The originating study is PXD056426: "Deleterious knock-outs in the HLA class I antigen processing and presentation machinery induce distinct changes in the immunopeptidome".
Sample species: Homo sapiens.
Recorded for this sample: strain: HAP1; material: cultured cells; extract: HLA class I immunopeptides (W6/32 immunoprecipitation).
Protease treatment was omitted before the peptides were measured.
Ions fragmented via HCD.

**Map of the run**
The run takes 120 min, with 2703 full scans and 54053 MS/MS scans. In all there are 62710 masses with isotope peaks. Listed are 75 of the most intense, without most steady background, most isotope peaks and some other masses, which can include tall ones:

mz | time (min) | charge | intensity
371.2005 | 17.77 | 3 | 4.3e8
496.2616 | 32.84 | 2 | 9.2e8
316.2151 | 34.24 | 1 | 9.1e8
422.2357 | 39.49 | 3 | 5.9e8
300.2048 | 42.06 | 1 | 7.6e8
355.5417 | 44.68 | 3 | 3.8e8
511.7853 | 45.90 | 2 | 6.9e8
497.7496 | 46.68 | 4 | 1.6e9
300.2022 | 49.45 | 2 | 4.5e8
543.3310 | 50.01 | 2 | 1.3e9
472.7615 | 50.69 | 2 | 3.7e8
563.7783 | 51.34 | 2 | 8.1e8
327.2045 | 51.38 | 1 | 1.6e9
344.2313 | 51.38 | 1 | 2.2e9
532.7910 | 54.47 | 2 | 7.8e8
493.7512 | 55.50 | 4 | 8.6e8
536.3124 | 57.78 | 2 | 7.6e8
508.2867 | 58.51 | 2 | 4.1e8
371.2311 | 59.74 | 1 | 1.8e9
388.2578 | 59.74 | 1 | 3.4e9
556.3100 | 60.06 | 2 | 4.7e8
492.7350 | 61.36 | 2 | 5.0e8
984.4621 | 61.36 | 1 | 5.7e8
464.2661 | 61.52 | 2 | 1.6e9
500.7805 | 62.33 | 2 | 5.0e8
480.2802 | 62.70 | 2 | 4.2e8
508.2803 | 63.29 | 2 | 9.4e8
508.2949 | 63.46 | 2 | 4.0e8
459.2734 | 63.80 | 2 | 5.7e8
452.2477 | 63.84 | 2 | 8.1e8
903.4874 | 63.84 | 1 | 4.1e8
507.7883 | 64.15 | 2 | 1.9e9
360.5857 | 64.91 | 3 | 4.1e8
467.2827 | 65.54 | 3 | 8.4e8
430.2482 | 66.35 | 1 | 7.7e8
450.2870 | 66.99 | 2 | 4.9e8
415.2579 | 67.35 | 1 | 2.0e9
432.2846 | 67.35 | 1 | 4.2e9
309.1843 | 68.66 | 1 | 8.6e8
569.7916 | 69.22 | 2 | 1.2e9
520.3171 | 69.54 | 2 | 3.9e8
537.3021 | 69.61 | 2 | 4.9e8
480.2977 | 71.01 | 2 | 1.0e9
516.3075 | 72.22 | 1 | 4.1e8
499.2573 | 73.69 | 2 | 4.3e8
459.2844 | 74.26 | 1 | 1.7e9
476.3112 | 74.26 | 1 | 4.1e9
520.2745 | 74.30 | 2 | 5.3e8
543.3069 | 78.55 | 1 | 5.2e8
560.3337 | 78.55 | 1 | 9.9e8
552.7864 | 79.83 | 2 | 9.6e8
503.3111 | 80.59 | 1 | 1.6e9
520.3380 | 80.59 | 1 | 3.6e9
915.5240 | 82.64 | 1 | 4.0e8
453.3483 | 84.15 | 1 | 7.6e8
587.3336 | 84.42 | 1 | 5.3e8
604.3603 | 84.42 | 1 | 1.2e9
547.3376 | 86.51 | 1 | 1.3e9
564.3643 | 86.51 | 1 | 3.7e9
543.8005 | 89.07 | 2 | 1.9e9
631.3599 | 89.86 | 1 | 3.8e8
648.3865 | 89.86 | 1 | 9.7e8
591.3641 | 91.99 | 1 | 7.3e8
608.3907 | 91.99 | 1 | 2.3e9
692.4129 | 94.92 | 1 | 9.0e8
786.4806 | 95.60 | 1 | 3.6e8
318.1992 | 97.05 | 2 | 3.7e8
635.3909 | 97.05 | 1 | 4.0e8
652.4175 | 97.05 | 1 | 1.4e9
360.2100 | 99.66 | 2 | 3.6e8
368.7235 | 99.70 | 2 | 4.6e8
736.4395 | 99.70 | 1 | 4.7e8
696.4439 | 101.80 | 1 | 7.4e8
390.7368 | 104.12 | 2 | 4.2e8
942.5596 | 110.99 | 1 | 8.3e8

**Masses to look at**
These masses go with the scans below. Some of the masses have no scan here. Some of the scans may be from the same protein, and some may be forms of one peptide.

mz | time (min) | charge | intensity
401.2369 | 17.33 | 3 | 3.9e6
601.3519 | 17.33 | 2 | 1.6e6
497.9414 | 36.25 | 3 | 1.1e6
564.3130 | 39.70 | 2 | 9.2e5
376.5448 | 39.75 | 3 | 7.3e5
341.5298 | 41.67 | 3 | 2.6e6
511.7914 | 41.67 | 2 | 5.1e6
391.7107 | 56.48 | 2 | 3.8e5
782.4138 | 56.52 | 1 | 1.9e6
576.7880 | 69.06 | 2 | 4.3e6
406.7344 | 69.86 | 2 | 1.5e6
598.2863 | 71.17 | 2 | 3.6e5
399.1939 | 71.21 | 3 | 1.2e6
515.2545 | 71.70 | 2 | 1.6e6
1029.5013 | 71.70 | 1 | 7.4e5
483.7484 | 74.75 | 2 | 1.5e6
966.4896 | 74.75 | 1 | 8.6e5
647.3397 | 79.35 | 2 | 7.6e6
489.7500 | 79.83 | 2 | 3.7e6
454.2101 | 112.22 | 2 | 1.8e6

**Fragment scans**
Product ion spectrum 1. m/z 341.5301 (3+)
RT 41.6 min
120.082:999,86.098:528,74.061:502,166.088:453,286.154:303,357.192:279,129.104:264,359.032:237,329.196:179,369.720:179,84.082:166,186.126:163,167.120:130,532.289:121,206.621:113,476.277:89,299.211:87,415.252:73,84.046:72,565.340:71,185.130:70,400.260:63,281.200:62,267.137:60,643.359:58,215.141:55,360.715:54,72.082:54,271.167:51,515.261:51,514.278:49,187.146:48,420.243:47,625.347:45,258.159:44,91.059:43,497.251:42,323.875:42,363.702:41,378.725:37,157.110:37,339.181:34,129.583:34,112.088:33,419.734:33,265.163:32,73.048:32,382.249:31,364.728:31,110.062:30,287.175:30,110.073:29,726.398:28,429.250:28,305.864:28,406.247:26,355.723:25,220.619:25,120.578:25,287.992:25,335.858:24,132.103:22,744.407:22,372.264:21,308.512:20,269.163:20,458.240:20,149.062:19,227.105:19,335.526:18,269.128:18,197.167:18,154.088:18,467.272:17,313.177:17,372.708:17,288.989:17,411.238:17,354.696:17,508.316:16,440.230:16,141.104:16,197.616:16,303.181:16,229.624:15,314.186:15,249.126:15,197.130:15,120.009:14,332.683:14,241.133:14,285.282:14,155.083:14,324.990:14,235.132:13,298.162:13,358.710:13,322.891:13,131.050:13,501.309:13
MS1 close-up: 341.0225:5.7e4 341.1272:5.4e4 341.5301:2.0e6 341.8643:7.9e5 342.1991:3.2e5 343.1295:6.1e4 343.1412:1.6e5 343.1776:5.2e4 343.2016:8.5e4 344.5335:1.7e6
Match: REATGKITF (99%)
Source protein: Centrin-3 (CETN3, O15182)
Marked peaks: [(166.09, "y1"), (267.14, "y2"), (508.32, "y4"), (565.34, "y5"), (286.15, "b2"), (357.19, "b3"), (458.24, "b4"), (229.62, "b4++"), (515.26, "b5"), (643.36, "b6"), (378.73, "b7++"), (429.25, "b8++"), (249.13, "y2-H2O"), (269.13, "b2-NH3"), (339.18, "b3-H2O"), (440.23, "b4-H2O"), (220.62, "b4-H2O++"), (497.25, "b5-H2O"), (625.35, "b6-H2O"), (313.18, "b6-H2O++"), (369.72, "b7-H2O++"), (420.24, "b8-H2O++"), (258.16, "a2"), (329.20, "a3"), (335.53, "p-H2O+++"), (335.86, "p-NH3+++"), (186.13, "int. GK"), (187.15, "int. IT-CO"), (197.13, "int. IT-H2O"), (215.14, "int. IT"), (269.16, "int. TGK-H2O"), (287.18, "int. TGK"), (299.21, "int. GKI"), (400.26, "int. TGKI"), (74.06, "immonium T"), (84.05, "immonium E-H2O"), (84.08, "immonium K-NH3"), (86.10, "immonium L/I"), (112.09, "immonium R-NH3"), (120.08, "immonium F")]

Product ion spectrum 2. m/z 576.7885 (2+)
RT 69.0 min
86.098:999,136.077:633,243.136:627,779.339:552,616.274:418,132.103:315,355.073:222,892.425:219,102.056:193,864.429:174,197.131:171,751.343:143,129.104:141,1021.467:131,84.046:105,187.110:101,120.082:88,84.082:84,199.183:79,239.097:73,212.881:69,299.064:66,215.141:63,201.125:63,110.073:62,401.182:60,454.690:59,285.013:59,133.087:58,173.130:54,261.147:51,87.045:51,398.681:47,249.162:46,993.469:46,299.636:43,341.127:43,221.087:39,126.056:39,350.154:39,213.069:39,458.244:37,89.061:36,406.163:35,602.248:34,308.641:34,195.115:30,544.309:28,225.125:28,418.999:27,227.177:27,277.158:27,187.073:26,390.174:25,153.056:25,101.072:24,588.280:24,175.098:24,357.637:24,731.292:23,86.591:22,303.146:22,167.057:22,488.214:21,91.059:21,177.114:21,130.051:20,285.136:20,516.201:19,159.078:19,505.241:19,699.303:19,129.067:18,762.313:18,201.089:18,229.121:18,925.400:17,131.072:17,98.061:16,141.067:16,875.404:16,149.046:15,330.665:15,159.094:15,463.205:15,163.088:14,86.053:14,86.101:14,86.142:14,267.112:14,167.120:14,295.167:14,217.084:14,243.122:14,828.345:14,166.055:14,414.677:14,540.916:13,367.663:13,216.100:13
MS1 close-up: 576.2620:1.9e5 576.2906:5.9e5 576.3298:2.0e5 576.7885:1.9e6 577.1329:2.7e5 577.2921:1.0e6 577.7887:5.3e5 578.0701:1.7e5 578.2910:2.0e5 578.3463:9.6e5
Match: REDSQYLEL (99%)
Source protein: Mitochondrial potassium channel (CCDC51, Q96ER9)
Marked peaks: [(132.10, "y1"), (261.15, "y2"), (401.18, "b3"), (488.21, "b4"), (616.27, "b5"), (308.64, "b5++"), (779.34, "b6"), (390.17, "b6++"), (892.43, "b7"), (1021.47, "b8"), (243.14, "y2-H2O"), (299.64, "b5-H2O++"), (762.31, "b6-NH3"), (875.40, "b7-NH3"), (588.28, "a5"), (751.34, "a6"), (864.43, "a7"), (993.47, "a8"), (216.10, "int. SQ"), (249.16, "int. YL-CO"), (277.16, "int. YL"), (84.05, "immonium E-H2O"), (86.10, "immonium L/I"), (101.07, "immonium Q"), (102.06, "immonium E"), (136.08, "immonium Y")]

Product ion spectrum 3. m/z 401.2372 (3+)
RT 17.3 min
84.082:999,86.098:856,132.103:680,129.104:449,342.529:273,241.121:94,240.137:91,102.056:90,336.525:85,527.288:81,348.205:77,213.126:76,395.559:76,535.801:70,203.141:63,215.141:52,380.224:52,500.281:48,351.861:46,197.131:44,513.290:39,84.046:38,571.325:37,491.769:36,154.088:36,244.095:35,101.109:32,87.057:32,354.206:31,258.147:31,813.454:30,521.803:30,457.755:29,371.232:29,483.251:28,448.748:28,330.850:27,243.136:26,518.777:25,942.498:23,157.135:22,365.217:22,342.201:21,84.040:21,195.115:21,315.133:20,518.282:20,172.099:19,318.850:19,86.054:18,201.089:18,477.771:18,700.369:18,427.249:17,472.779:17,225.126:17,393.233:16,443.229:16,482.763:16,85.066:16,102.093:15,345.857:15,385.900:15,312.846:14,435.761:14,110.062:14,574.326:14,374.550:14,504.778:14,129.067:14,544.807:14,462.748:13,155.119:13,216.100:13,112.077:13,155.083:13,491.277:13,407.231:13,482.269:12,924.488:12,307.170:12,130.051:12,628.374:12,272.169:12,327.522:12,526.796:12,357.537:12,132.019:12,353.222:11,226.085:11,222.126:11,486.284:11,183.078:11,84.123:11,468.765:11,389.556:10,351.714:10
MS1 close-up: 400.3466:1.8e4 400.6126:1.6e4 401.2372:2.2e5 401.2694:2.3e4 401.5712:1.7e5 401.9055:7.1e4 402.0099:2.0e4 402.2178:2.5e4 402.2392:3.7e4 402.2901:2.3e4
Match: KELEKKNEAL (99%)
Source protein: Cyclic AMP-dependent transcription factor ATF-4 (ATF4, P18848)
Marked peaks: [(132.10, "y1"), (203.14, "y2"), (574.33, "y5"), (351.71, "y6++"), (472.78, "y8++"), (258.15, "b2"), (371.23, "b3"), (500.28, "b4"), (628.37, "b5"), (435.76, "b7++"), (535.80, "b9++"), (813.45, "y7-H2O"), (407.23, "y7-H2O++"), (240.14, "b2-H2O"), (241.12, "b2-NH3"), (353.22, "b3-H2O"), (354.21, "b3-NH3"), (482.27, "b4-H2O"), (483.25, "b4-NH3"), (427.25, "b7-NH3++"), (491.28, "b8-H2O++"), (491.77, "b8-NH3++"), (526.80, "b9-H2O++"), (527.29, "b9-NH3++"), (101.11, "a1"), (395.56, "p-NH3+++"), (183.08, "int. EA-H2O"), (201.09, "int. EA"), (215.14, "int. EL-CO"), (216.10, "int. NE-CO"), (225.13, "int. EL-H2O"), (226.09, "int. NE-H2O"), (243.14, "int. EL"), (244.10, "int. NE"), (315.13, "int. NEA"), (443.23, "int. KNEA"), (84.05, "immonium E-H2O"), (84.08, "immonium K-NH3"), (86.10, "immonium L/I"), (87.06, "immonium N"), (102.06, "immonium E")]

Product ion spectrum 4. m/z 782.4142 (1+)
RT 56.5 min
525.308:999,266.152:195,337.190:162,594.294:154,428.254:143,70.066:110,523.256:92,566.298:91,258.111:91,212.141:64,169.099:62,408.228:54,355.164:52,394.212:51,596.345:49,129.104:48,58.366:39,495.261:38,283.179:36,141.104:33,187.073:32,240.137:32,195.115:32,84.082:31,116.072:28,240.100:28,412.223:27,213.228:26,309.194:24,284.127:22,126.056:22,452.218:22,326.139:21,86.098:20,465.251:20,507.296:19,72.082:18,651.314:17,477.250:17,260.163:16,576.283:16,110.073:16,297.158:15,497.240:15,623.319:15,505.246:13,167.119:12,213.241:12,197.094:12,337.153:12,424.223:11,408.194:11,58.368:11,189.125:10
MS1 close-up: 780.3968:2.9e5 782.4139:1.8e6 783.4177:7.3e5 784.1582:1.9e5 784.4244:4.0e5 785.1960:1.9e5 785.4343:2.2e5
Match: GEAPPAAGL (99%)
Source protein: RNA exonuclease 1 homolog (REXO1, Q8N1G1)
Marked peaks: [(189.13, "y2"), (260.16, "y3"), (428.25, "y5"), (525.31, "y6"), (596.35, "y7"), (187.07, "b2"), (258.11, "b3"), (355.16, "b4"), (452.22, "b5"), (523.26, "b6"), (594.29, "b7"), (651.31, "b8"), (337.15, "b4-H2O"), (505.25, "b6-H2O"), (576.28, "b7-H2O"), (424.22, "a5"), (495.26, "a6"), (566.30, "a7"), (623.32, "a8"), (141.10, "int. AP-CO"), (167.12, "int. PP-CO"), (169.10, "int. AP"), (195.12, "int. PP"), (240.14, "int. PAA"), (266.15, "int. APP"), (297.16, "int. PAAG"), (337.19, "int. APPA"), (394.21, "int. PPAAG"), (70.07, "immonium P"), (86.10, "immonium L/I")]

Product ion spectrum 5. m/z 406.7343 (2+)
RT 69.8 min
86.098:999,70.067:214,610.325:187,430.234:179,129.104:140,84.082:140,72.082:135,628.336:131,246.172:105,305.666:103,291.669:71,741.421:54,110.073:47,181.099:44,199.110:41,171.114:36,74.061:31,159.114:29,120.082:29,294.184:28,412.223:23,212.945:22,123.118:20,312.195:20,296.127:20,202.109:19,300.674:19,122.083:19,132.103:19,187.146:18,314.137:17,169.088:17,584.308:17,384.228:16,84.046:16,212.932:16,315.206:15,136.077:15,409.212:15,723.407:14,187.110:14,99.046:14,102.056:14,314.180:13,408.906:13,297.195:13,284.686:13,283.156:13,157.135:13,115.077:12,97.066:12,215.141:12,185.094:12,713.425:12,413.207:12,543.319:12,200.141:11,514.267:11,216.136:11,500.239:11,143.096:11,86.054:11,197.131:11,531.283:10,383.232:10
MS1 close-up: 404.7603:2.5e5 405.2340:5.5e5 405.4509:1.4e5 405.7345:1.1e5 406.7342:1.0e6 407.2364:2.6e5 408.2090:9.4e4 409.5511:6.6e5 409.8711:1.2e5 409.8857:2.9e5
Match: ALGSTAPPV (99%)
Source protein: Mucin-1 (MUC1, P15941)
Marked peaks: [(215.14, "y2"), (312.20, "y3"), (383.23, "y4"), (628.34, "y7"), (741.42, "y8"), (430.23, "b5"), (197.13, "y2-H2O"), (294.18, "y3-H2O"), (610.33, "y7-H2O"), (723.41, "y8-H2O"), (412.22, "b5-H2O"), (157.14, "a2"), (171.11, "int. LG"), (70.07, "immonium P"), (72.08, "immonium V"), (74.06, "immonium T"), (86.10, "immonium L/I")]

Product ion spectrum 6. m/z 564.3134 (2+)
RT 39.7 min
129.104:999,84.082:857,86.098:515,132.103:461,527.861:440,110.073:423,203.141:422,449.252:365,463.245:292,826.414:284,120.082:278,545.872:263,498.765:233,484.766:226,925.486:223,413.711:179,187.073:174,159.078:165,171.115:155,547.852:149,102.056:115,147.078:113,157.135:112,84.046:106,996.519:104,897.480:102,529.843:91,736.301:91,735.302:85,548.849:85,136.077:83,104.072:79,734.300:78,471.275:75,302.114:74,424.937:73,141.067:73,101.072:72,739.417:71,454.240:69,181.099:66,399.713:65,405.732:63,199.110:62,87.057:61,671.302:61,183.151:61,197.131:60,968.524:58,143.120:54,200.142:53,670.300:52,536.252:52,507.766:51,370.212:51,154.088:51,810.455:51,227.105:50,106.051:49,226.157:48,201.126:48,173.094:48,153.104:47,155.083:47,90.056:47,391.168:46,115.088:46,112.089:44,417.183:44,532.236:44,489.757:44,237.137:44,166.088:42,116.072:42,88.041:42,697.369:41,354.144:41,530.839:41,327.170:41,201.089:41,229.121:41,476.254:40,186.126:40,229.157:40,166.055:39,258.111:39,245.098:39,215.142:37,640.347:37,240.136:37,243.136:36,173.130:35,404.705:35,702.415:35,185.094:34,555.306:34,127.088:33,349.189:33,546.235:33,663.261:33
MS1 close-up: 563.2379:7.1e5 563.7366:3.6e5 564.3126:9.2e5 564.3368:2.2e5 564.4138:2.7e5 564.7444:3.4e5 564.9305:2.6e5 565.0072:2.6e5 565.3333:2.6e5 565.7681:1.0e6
Match: GEKRPEEVAL (99%)
Source protein: Mitochondrial potassium channel (CCDC51, Q96ER9)
Marked peaks: [(132.10, "y1"), (203.14, "y2"), (187.07, "b2"), (471.28, "b4"), (697.37, "b6"), (349.19, "b6++"), (826.41, "b7"), (413.71, "b7++"), (925.49, "b8"), (463.25, "b8++"), (996.52, "b9"), (498.77, "b9++"), (404.71, "b7-H2O++"), (489.76, "b9-H2O++"), (159.08, "a2"), (897.48, "a8"), (968.52, "a9"), (555.31, "p-H2O++"), (84.05, "immonium E-H2O"), (84.08, "immonium K-NH3"), (86.10, "immonium L/I"), (102.06, "immonium E"), (112.09, "immonium R-NH3")]

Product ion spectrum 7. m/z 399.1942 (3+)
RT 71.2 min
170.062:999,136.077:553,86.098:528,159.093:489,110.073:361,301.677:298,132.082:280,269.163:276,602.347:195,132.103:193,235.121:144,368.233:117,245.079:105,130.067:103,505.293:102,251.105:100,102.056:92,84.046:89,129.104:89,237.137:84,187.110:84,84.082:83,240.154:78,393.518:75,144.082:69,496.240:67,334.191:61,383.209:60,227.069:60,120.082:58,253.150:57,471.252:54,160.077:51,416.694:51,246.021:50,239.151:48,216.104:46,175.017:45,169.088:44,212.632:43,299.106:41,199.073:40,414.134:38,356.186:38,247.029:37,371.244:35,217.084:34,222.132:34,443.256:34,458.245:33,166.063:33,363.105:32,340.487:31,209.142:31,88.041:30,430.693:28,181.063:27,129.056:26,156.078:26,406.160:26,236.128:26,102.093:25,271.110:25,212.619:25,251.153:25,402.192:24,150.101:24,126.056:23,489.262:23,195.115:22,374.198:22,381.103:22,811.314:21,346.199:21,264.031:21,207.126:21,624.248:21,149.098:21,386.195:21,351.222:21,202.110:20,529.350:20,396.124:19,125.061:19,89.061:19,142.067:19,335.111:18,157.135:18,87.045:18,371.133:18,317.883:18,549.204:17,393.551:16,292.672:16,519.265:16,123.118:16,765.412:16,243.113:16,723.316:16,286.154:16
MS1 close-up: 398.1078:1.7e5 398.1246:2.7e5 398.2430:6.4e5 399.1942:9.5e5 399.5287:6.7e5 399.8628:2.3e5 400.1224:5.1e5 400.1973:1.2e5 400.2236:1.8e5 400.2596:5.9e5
Match: WEDYPHVHL (99%)
Source protein: Translocating chain-associated membrane protein 2 (TRAM2, Q15035)
Marked peaks: [(132.10, "y1"), (269.16, "y2"), (368.23, "y3"), (505.29, "y4"), (253.15, "y4++"), (602.35, "y5"), (301.68, "y5++"), (765.41, "y6"), (383.21, "y6++"), (251.15, "y2-H2O"), (496.24, "y8-H2O++"), (393.52, "p-NH3+++"), (207.13, "int. PH-CO"), (209.14, "int. HV-CO"), (217.08, "int. ED-CO"), (227.07, "int. ED-H2O"), (235.12, "int. PH"), (237.14, "int. HV"), (245.08, "int. ED"), (334.19, "int. PHV"), (374.20, "int. HVH"), (471.25, "int. PHVH"), (84.05, "immonium E-H2O"), (86.10, "immonium L/I"), (88.04, "immonium D"), (102.06, "immonium E"), (110.07, "immonium H"), (136.08, "immonium Y"), (159.09, "immonium W"), (236.13, "int. PH M+1")]

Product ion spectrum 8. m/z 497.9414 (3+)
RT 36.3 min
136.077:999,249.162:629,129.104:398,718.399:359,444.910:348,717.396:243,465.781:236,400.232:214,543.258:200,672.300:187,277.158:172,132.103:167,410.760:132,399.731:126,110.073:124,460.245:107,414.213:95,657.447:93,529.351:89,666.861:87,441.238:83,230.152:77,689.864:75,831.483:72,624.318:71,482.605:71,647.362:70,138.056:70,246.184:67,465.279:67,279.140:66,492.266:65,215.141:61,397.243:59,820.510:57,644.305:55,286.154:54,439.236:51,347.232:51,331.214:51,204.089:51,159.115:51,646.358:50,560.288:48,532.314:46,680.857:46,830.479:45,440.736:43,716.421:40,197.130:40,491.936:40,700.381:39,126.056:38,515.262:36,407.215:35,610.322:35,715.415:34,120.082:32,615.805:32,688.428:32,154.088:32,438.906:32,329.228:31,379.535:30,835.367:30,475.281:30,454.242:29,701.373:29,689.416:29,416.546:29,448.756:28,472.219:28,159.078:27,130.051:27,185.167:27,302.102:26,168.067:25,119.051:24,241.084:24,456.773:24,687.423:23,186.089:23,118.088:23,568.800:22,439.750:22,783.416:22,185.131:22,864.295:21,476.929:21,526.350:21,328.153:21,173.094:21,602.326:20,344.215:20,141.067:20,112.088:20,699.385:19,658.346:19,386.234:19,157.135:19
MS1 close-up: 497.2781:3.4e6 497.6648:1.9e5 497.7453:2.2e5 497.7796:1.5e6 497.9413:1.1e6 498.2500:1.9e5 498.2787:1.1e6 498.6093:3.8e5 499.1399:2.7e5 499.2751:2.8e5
Match: REQEEYKRQLL (99%)
Source protein: Mitogen-activated protein kinase kinase kinase kinase 4 (MAP4K4, O95819)
Marked peaks: [(132.10, "y1"), (529.35, "y4"), (657.45, "y5"), (329.23, "y5++"), (820.51, "y6"), (410.76, "y6++"), (475.28, "y7++"), (286.15, "b2"), (414.21, "b3"), (543.26, "b4"), (672.30, "b5"), (835.37, "b6"), (560.29, "b8++"), (624.32, "b9++"), (680.86, "b10++"), (615.81, "b9-NH3++"), (515.26, "a4"), (644.31, "a5"), (491.94, "p-H2O+++"), (492.27, "p-NH3+++"), (526.35, "int. KRQL"), (112.09, "immonium R-NH3"), (136.08, "immonium Y")]
Likely also present: YLANGQTKV, charge 2, m/z 497.28; its peaks: y1 118.09, y2 246.18, b2 277.16, y3 347.23, y5 532.31, y6 646.36, y7 717.40, y8 830.48

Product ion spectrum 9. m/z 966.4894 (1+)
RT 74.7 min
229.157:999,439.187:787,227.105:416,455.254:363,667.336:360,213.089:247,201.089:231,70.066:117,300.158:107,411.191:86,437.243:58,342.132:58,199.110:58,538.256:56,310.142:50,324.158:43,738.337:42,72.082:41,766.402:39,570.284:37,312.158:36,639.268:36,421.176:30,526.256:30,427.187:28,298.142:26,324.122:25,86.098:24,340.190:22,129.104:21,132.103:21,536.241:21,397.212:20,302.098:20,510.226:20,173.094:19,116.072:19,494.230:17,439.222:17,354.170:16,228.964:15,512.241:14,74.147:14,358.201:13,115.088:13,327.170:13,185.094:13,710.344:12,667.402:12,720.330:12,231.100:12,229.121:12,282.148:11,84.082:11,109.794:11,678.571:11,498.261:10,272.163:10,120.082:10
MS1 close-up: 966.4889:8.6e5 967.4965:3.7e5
Match: AEVPDPEPL (99%)
Source protein: Transcription factor EB (TFEB, P19484)
Marked peaks: [(132.10, "y1"), (229.16, "y2"), (358.20, "y3"), (455.25, "y4"), (570.28, "y5"), (667.34, "y6"), (766.40, "y7"), (201.09, "b2"), (300.16, "b3"), (397.21, "b4"), (512.24, "b5"), (738.34, "b7"), (340.19, "y3-H2O"), (437.24, "y4-H2O"), (494.23, "b5-H2O"), (720.33, "b7-H2O"), (173.09, "a2"), (272.16, "a3"), (710.34, "a7"), (185.09, "int. PD-CO"), (199.11, "int. PE-CO"), (213.09, "int. PD"), (227.11, "int. PE"), (229.12, "int. EV"), (310.14, "int. PDP"), (312.16, "int. VPD"), (324.12, "int. DPE-H2O"), (324.16, "int. PEP"), (342.13, "int. DPE"), (439.19, "int. PDPE"), (536.24, "int. PDPEP"), (70.07, "immonium P"), (72.08, "immonium V"), (86.10, "immonium L/I")]

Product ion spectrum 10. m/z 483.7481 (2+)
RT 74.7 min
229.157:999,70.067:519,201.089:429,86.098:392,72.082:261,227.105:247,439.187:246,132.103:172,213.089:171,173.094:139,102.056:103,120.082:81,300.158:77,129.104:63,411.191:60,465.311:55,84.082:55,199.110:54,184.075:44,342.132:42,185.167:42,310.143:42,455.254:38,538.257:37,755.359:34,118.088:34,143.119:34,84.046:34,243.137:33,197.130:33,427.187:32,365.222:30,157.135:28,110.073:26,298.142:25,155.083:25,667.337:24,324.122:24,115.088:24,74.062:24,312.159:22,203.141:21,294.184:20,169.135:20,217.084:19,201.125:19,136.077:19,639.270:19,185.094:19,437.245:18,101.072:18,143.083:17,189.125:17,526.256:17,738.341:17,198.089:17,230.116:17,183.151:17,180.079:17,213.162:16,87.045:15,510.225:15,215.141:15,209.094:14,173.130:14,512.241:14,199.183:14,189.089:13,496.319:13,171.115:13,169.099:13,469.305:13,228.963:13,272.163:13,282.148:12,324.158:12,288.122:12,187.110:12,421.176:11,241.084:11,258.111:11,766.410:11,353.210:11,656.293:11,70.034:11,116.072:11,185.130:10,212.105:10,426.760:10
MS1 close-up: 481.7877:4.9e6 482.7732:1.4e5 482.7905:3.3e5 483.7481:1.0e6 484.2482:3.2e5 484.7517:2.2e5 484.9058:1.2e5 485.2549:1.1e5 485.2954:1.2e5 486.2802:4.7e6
Same neutral mass as scan 9, at another charge and at about the same time. The peaks in common include scan 9's b3, b5, b7, y1, y2, y4, y6 and y7.
Match: AEVPDPEPL (99%)
Source protein: Transcription factor EB (TFEB, P19484)
Marked peaks: [(132.10, "y1"), (229.16, "y2"), (455.25, "y4"), (667.34, "y6"), (766.41, "y7"), (201.09, "b2"), (300.16, "b3"), (512.24, "b5"), (738.34, "b7"), (437.25, "y4-H2O"), (282.15, "b3-H2O"), (173.09, "a2"), (272.16, "a3"), (169.14, "int. VP-CO"), (185.09, "int. PD-CO"), (197.13, "int. VP"), (199.11, "int. PE-CO"), (209.09, "int. PE-H2O"), (213.09, "int. PD"), (227.11, "int. PE"), (310.14, "int. PDP"), (312.16, "int. VPD"), (324.12, "int. DPE-H2O"), (324.16, "int. PEP"), (342.13, "int. DPE"), (439.19, "int. PDPE"), (70.07, "immonium P"), (72.08, "immonium V"), (84.05, "immonium E-H2O"), (86.10, "immonium L/I"), (102.06, "immonium E")]

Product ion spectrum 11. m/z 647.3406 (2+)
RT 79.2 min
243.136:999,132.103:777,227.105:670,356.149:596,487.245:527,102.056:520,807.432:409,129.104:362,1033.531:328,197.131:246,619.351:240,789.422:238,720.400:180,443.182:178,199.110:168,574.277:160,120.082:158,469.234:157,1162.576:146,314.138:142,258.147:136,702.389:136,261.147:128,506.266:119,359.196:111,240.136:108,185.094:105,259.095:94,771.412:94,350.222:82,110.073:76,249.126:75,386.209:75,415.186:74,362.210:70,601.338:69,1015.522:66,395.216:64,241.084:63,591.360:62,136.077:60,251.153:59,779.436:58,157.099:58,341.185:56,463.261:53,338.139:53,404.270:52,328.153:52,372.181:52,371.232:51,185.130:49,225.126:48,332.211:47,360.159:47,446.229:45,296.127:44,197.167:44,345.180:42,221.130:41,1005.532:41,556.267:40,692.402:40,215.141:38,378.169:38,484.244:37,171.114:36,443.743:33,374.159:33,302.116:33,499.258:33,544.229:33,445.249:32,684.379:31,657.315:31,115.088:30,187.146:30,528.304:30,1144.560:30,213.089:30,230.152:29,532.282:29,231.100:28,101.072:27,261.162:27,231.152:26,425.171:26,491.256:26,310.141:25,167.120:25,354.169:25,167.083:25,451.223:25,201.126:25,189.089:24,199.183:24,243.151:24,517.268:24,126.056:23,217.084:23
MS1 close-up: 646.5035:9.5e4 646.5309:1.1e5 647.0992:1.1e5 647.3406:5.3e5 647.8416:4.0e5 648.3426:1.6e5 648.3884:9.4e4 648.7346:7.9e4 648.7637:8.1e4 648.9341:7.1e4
Match: KETFLTSPEEL (99%)
Source protein: Activator of 90 kDa heat shock protein ATPase homolog 1 (AHSA1, O95433)
Marked peaks: [(132.10, "y1"), (261.15, "y2"), (487.25, "y4"), (574.28, "y5"), (258.15, "b2"), (359.20, "b3"), (506.27, "b4"), (619.35, "b5"), (720.40, "b6"), (807.43, "b7"), (1033.53, "b9"), (517.27, "b9++"), (1162.58, "b10"), (243.14, "y2-H2O"), (372.18, "y3-H2O"), (469.23, "y4-H2O"), (556.27, "y5-H2O"), (657.32, "y6-H2O"), (240.14, "b2-H2O"), (341.19, "b3-H2O"), (601.34, "b5-H2O"), (702.39, "b6-H2O"), (789.42, "b7-H2O"), (395.22, "b7-H2O++"), (443.74, "b8-H2O++"), (1015.52, "b9-H2O"), (1144.56, "b10-H2O"), (230.15, "a2"), (591.36, "a5"), (692.40, "a6"), (779.44, "a7"), (1005.53, "a9"), (157.10, "int. SP-CO"), (167.08, "int. SP-H2O"), (185.09, "int. SP"), (187.15, "int. LT-CO"), (189.09, "int. TS"), (197.13, "int. LT-H2O"), (199.11, "int. PE-CO"), (213.09, "int. ET-H2O"), (215.14, "int. LT"), (221.13, "int. TF-CO"), (227.11, "int. PE"), (231.10, "int. ET"), (241.08, "int. EE-H2O"), (249.13, "int. TF"), (259.10, "int. EE"), (261.16, "int. FL"), (296.13, "int. SPE-H2O"), (314.14, "int. SPE"), (338.14, "int. PEE-H2O"), (356.15, "int. PEE"), (360.16, "int. ETF-H2O"), (362.21, "int. TFL"), (378.17, "int. ETF"), (415.19, "int. TSPE"), (443.18, "int. SPEE"), (463.26, "int. TFLT"), (491.26, "int. ETFL"), (102.06, "immonium E"), (120.08, "immonium F")]

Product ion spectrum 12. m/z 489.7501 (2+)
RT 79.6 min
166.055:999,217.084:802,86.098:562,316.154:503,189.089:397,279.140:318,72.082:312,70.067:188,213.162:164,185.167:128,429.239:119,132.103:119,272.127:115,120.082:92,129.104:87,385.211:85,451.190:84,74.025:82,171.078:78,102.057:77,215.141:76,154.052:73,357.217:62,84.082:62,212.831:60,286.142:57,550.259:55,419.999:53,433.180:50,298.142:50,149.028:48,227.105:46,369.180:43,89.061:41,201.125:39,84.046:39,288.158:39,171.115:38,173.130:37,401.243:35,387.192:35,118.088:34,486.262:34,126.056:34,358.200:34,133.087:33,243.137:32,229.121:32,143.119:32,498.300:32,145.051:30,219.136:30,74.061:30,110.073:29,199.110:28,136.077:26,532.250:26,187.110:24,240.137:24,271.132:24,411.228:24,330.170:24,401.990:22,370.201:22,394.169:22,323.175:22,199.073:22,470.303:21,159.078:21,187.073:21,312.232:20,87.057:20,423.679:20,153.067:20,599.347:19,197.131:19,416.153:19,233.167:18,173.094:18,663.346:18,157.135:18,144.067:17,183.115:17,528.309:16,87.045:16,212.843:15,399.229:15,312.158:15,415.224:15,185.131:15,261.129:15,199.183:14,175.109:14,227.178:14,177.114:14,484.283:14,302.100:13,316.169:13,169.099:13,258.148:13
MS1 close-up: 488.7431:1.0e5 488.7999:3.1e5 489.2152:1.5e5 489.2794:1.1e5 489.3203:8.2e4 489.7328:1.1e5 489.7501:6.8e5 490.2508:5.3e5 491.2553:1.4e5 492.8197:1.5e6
Match: SEVLVGDLM(+15.99) (99%)
Source protein: Cyclic AMP-dependent transcription factor ATF-4 (ATF4, P18848)
Marked peaks: [(166.06, "y1"), (279.14, "y2"), (394.17, "y3"), (451.19, "y4"), (550.26, "y5"), (663.35, "y6"), (217.08, "b2"), (316.15, "b3"), (429.24, "b4"), (528.31, "b5"), (215.14, "y2-CH4SO"), (261.13, "y2-H2O"), (330.17, "y3-CH4SO"), (387.19, "y4-CH4SO"), (433.18, "y4-H2O"), (486.26, "y5-CH4SO"), (532.25, "y5-H2O"), (599.35, "y6-CH4SO"), (199.07, "b2-H2O"), (298.14, "b3-H2O"), (411.23, "b4-H2O"), (189.09, "a2"), (288.16, "a3"), (401.24, "a4"), (185.17, "int. VL-CO"), (201.13, "int. EV-CO"), (213.16, "int. VL"), (229.12, "int. EV"), (272.13, "int. VGD"), (286.14, "int. GDL"), (312.23, "int. VLV"), (385.21, "int. LVGD"), (72.08, "immonium V"), (84.05, "immonium E-H2O"), (86.10, "immonium L/I"), (102.06, "immonium E")]

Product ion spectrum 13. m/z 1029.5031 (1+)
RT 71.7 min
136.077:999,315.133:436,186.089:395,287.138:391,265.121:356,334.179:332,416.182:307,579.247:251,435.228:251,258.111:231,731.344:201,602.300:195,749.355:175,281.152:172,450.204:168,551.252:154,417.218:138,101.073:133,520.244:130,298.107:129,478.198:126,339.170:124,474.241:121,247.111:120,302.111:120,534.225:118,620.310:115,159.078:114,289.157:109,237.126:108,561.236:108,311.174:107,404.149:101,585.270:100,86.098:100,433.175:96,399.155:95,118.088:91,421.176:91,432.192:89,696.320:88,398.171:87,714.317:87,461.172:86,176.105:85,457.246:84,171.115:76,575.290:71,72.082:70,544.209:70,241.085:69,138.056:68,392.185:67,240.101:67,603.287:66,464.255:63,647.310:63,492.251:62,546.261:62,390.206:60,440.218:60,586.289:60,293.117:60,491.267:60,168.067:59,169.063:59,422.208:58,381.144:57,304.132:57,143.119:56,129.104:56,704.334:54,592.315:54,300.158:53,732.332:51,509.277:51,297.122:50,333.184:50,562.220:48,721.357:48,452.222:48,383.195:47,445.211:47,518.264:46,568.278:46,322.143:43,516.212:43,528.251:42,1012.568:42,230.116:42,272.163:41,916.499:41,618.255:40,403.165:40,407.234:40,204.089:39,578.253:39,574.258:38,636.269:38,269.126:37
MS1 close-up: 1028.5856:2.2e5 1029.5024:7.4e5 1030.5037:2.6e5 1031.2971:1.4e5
Match: GLYTGQEYV (99%)
Source protein: V-type proton ATPase 116 kDa subunit a 2 (ATP6V0A2, Q9Y487)
Marked peaks: [(118.09, "y1"), (281.15, "y2"), (696.32, "y6"), (171.12, "b2"), (334.18, "b3"), (435.23, "b4"), (492.25, "b5"), (620.31, "b6"), (749.36, "b7"), (392.19, "y3-H2O"), (520.24, "y4-H2O"), (578.25, "y5-NH3"), (417.22, "b4-H2O"), (474.24, "b5-H2O"), (602.30, "b6-H2O"), (603.29, "b6-NH3"), (731.34, "b7-H2O"), (732.33, "b7-NH3"), (143.12, "a2"), (407.23, "a4"), (464.26, "a5"), (592.32, "a6"), (721.36, "a7"), (269.13, "int. TGQ-H2O"), (287.14, "int. TGQ"), (297.12, "int. GQE-H2O"), (304.13, "int. YTG-H2O"), (315.13, "int. GQE"), (322.14, "int. YTG"), (403.17, "int. QEY-H2O"), (416.18, "int. TGQE"), (421.18, "int. QEY"), (450.20, "int. YTGQ"), (478.20, "int. GQEY"), (72.08, "immonium V"), (86.10, "immonium L/I"), (101.07, "immonium Q"), (136.08, "immonium Y")]

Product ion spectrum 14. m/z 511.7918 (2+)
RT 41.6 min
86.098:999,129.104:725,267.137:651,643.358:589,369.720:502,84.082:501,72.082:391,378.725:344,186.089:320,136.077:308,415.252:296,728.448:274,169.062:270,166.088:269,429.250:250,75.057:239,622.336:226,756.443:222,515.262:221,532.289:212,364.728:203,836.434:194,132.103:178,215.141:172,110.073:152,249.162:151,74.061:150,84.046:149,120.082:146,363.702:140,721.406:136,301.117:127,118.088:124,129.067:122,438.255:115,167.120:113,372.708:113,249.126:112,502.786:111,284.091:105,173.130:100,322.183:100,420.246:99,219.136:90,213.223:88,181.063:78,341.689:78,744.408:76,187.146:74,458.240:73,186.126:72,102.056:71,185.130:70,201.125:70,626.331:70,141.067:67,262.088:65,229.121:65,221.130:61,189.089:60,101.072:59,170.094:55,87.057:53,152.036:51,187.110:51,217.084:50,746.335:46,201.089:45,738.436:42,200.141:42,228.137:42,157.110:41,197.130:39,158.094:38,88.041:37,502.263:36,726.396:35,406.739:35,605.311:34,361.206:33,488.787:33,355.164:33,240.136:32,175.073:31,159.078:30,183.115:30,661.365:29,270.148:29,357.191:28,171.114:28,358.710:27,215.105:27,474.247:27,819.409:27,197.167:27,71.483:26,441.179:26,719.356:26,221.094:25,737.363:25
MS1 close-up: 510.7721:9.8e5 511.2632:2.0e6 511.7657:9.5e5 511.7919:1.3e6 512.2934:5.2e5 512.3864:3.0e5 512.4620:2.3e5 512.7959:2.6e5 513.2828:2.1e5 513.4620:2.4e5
The same neutral mass as scan 1, in a different charge state and at about the same time. Shared peaks include that scan's b3, b4, b5, b6, b7++, b8++, y1 and y2.
Match: REATGKITF (95%)
Source protein: Centrin-3 (CETN3, O15182)
Marked peaks: [(166.09, "y1"), (267.14, "y2"), (357.19, "b3"), (458.24, "b4"), (515.26, "b5"), (643.36, "b6"), (322.18, "b6++"), (756.44, "b7"), (378.73, "b7++"), (429.25, "b8++"), (249.13, "y2-H2O"), (626.33, "b6-NH3"), (738.44, "b7-H2O"), (369.72, "b7-H2O++"), (420.25, "b8-H2O++"), (728.45, "a7"), (502.79, "p-H2O++"), (74.06, "immonium T"), (84.05, "immonium E-H2O"), (84.08, "immonium K-NH3"), (86.10, "immonium L/I"), (102.06, "immonium E"), (120.08, "immonium F")]

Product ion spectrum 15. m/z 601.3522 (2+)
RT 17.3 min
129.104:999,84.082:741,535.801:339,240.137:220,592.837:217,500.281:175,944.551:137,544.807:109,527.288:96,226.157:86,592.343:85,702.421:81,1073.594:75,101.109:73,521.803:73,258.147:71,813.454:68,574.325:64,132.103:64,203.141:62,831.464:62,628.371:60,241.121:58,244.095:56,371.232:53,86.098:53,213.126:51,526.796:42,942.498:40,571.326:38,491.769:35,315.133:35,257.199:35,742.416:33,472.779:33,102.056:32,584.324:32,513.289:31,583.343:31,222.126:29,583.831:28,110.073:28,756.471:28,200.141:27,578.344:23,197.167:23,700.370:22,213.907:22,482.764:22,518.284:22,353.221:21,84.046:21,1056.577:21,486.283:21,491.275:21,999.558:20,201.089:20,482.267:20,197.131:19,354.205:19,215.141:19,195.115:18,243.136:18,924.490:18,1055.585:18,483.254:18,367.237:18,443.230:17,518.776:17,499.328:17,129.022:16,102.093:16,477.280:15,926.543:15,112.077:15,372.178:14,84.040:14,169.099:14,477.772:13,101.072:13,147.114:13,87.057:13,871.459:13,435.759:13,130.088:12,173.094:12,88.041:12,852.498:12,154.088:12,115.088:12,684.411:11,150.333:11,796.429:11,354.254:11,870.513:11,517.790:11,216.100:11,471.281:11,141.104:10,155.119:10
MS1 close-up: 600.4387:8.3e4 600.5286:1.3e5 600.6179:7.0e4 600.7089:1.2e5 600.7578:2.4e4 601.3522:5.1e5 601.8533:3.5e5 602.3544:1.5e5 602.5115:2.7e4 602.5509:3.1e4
The same neutral mass as scan 3, at another charge and at about the same time. The peaks in common include that scan's b4, b5, b7++, b9++, y1, y2, y5 and y8++.
Match: KELEKKNEAL (99%)
Source protein: Cyclic AMP-dependent transcription factor ATF-4 (ATF4, P18848)
Marked peaks: [(132.10, "y1"), (203.14, "y2"), (574.33, "y5"), (702.42, "y6"), (831.46, "y7"), (944.55, "y8"), (472.78, "y8++"), (1073.59, "y9"), (258.15, "b2"), (371.23, "b3"), (500.28, "b4"), (628.37, "b5"), (756.47, "b6"), (870.51, "b7"), (435.76, "b7++"), (999.56, "b8"), (535.80, "b9++"), (684.41, "y6-H2O"), (813.45, "y7-H2O"), (926.54, "y8-H2O"), (1055.59, "y9-H2O"), (1056.58, "y9-NH3"), (240.14, "b2-H2O"), (241.12, "b2-NH3"), (353.22, "b3-H2O"), (354.21, "b3-NH3"), (482.27, "b4-H2O"), (483.25, "b4-NH3"), (852.50, "b7-H2O"), (491.28, "b8-H2O++"), (491.77, "b8-NH3++"), (526.80, "b9-H2O++"), (527.29, "b9-NH3++"), (101.11, "a1"), (592.34, "p-H2O++"), (592.84, "p-NH3++"), (173.09, "int. EA-CO"), (201.09, "int. EA"), (215.14, "int. EL-CO"), (216.10, "int. NE-CO"), (243.14, "int. EL"), (244.10, "int. NE"), (257.20, "int. KK"), (315.13, "int. NEA"), (372.18, "int. ELE"), (443.23, "int. KNEA"), (499.33, "int. LEKK"), (84.05, "immonium E-H2O"), (84.08, "immonium K-NH3"), (86.10, "immonium L/I"), (87.06, "immonium N"), (102.06, "immonium E")]

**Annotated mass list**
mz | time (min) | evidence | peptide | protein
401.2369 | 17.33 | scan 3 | KELEKKNEAL | ATF4
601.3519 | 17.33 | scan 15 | KELEKKNEAL | ATF4
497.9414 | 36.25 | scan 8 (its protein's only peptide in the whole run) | REQEEYKRQLL | MAP4K4 (rests on one peptide)
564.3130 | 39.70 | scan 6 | GEKRPEEVAL | CCDC51
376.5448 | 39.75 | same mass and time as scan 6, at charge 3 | GEKRPEEVAL | CCDC51
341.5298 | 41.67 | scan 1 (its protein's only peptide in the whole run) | REATGKITF | CETN3 (rests on one peptide)
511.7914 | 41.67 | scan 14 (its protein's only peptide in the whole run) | REATGKITF | CETN3 (rests on one peptide)
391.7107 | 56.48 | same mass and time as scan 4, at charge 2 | GEAPPAAGL | REXO1
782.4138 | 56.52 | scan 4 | GEAPPAAGL | REXO1
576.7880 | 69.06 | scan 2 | REDSQYLEL | CCDC51
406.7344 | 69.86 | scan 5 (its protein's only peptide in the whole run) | ALGSTAPPV | MUC1 (rests on one peptide)
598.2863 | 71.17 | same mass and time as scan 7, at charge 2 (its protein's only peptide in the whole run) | WEDYPHVHL | TRAM2 (rests on one peptide)
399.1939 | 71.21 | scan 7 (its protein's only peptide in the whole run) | WEDYPHVHL | TRAM2 (rests on one peptide)
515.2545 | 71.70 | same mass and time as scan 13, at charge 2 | GLYTGQEYV | ATP6V0A2
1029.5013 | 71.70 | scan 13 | GLYTGQEYV | ATP6V0A2
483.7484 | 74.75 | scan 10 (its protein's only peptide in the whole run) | AEVPDPEPL | TFEB (rests on one peptide)
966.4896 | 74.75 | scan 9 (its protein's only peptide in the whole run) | AEVPDPEPL | TFEB (rests on one peptide)
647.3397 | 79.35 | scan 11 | KETFLTSPEEL | AHSA1
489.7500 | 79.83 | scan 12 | SEVLVGDLM(+15.99) | ATF4
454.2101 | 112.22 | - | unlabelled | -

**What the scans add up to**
- Scans 2 and 6: 2 peptides of Mitochondrial potassium channel (CCDC51, Q96ER9). These scans cover residues 45-54 and 142-150 of its 411 residues.
- Scans 3, 12 and 15: 2 peptides of Cyclic AMP-dependent transcription factor ATF-4 (ATF4, P18848). These scans cover residues 9-17 and 311-320 of its 351 residues.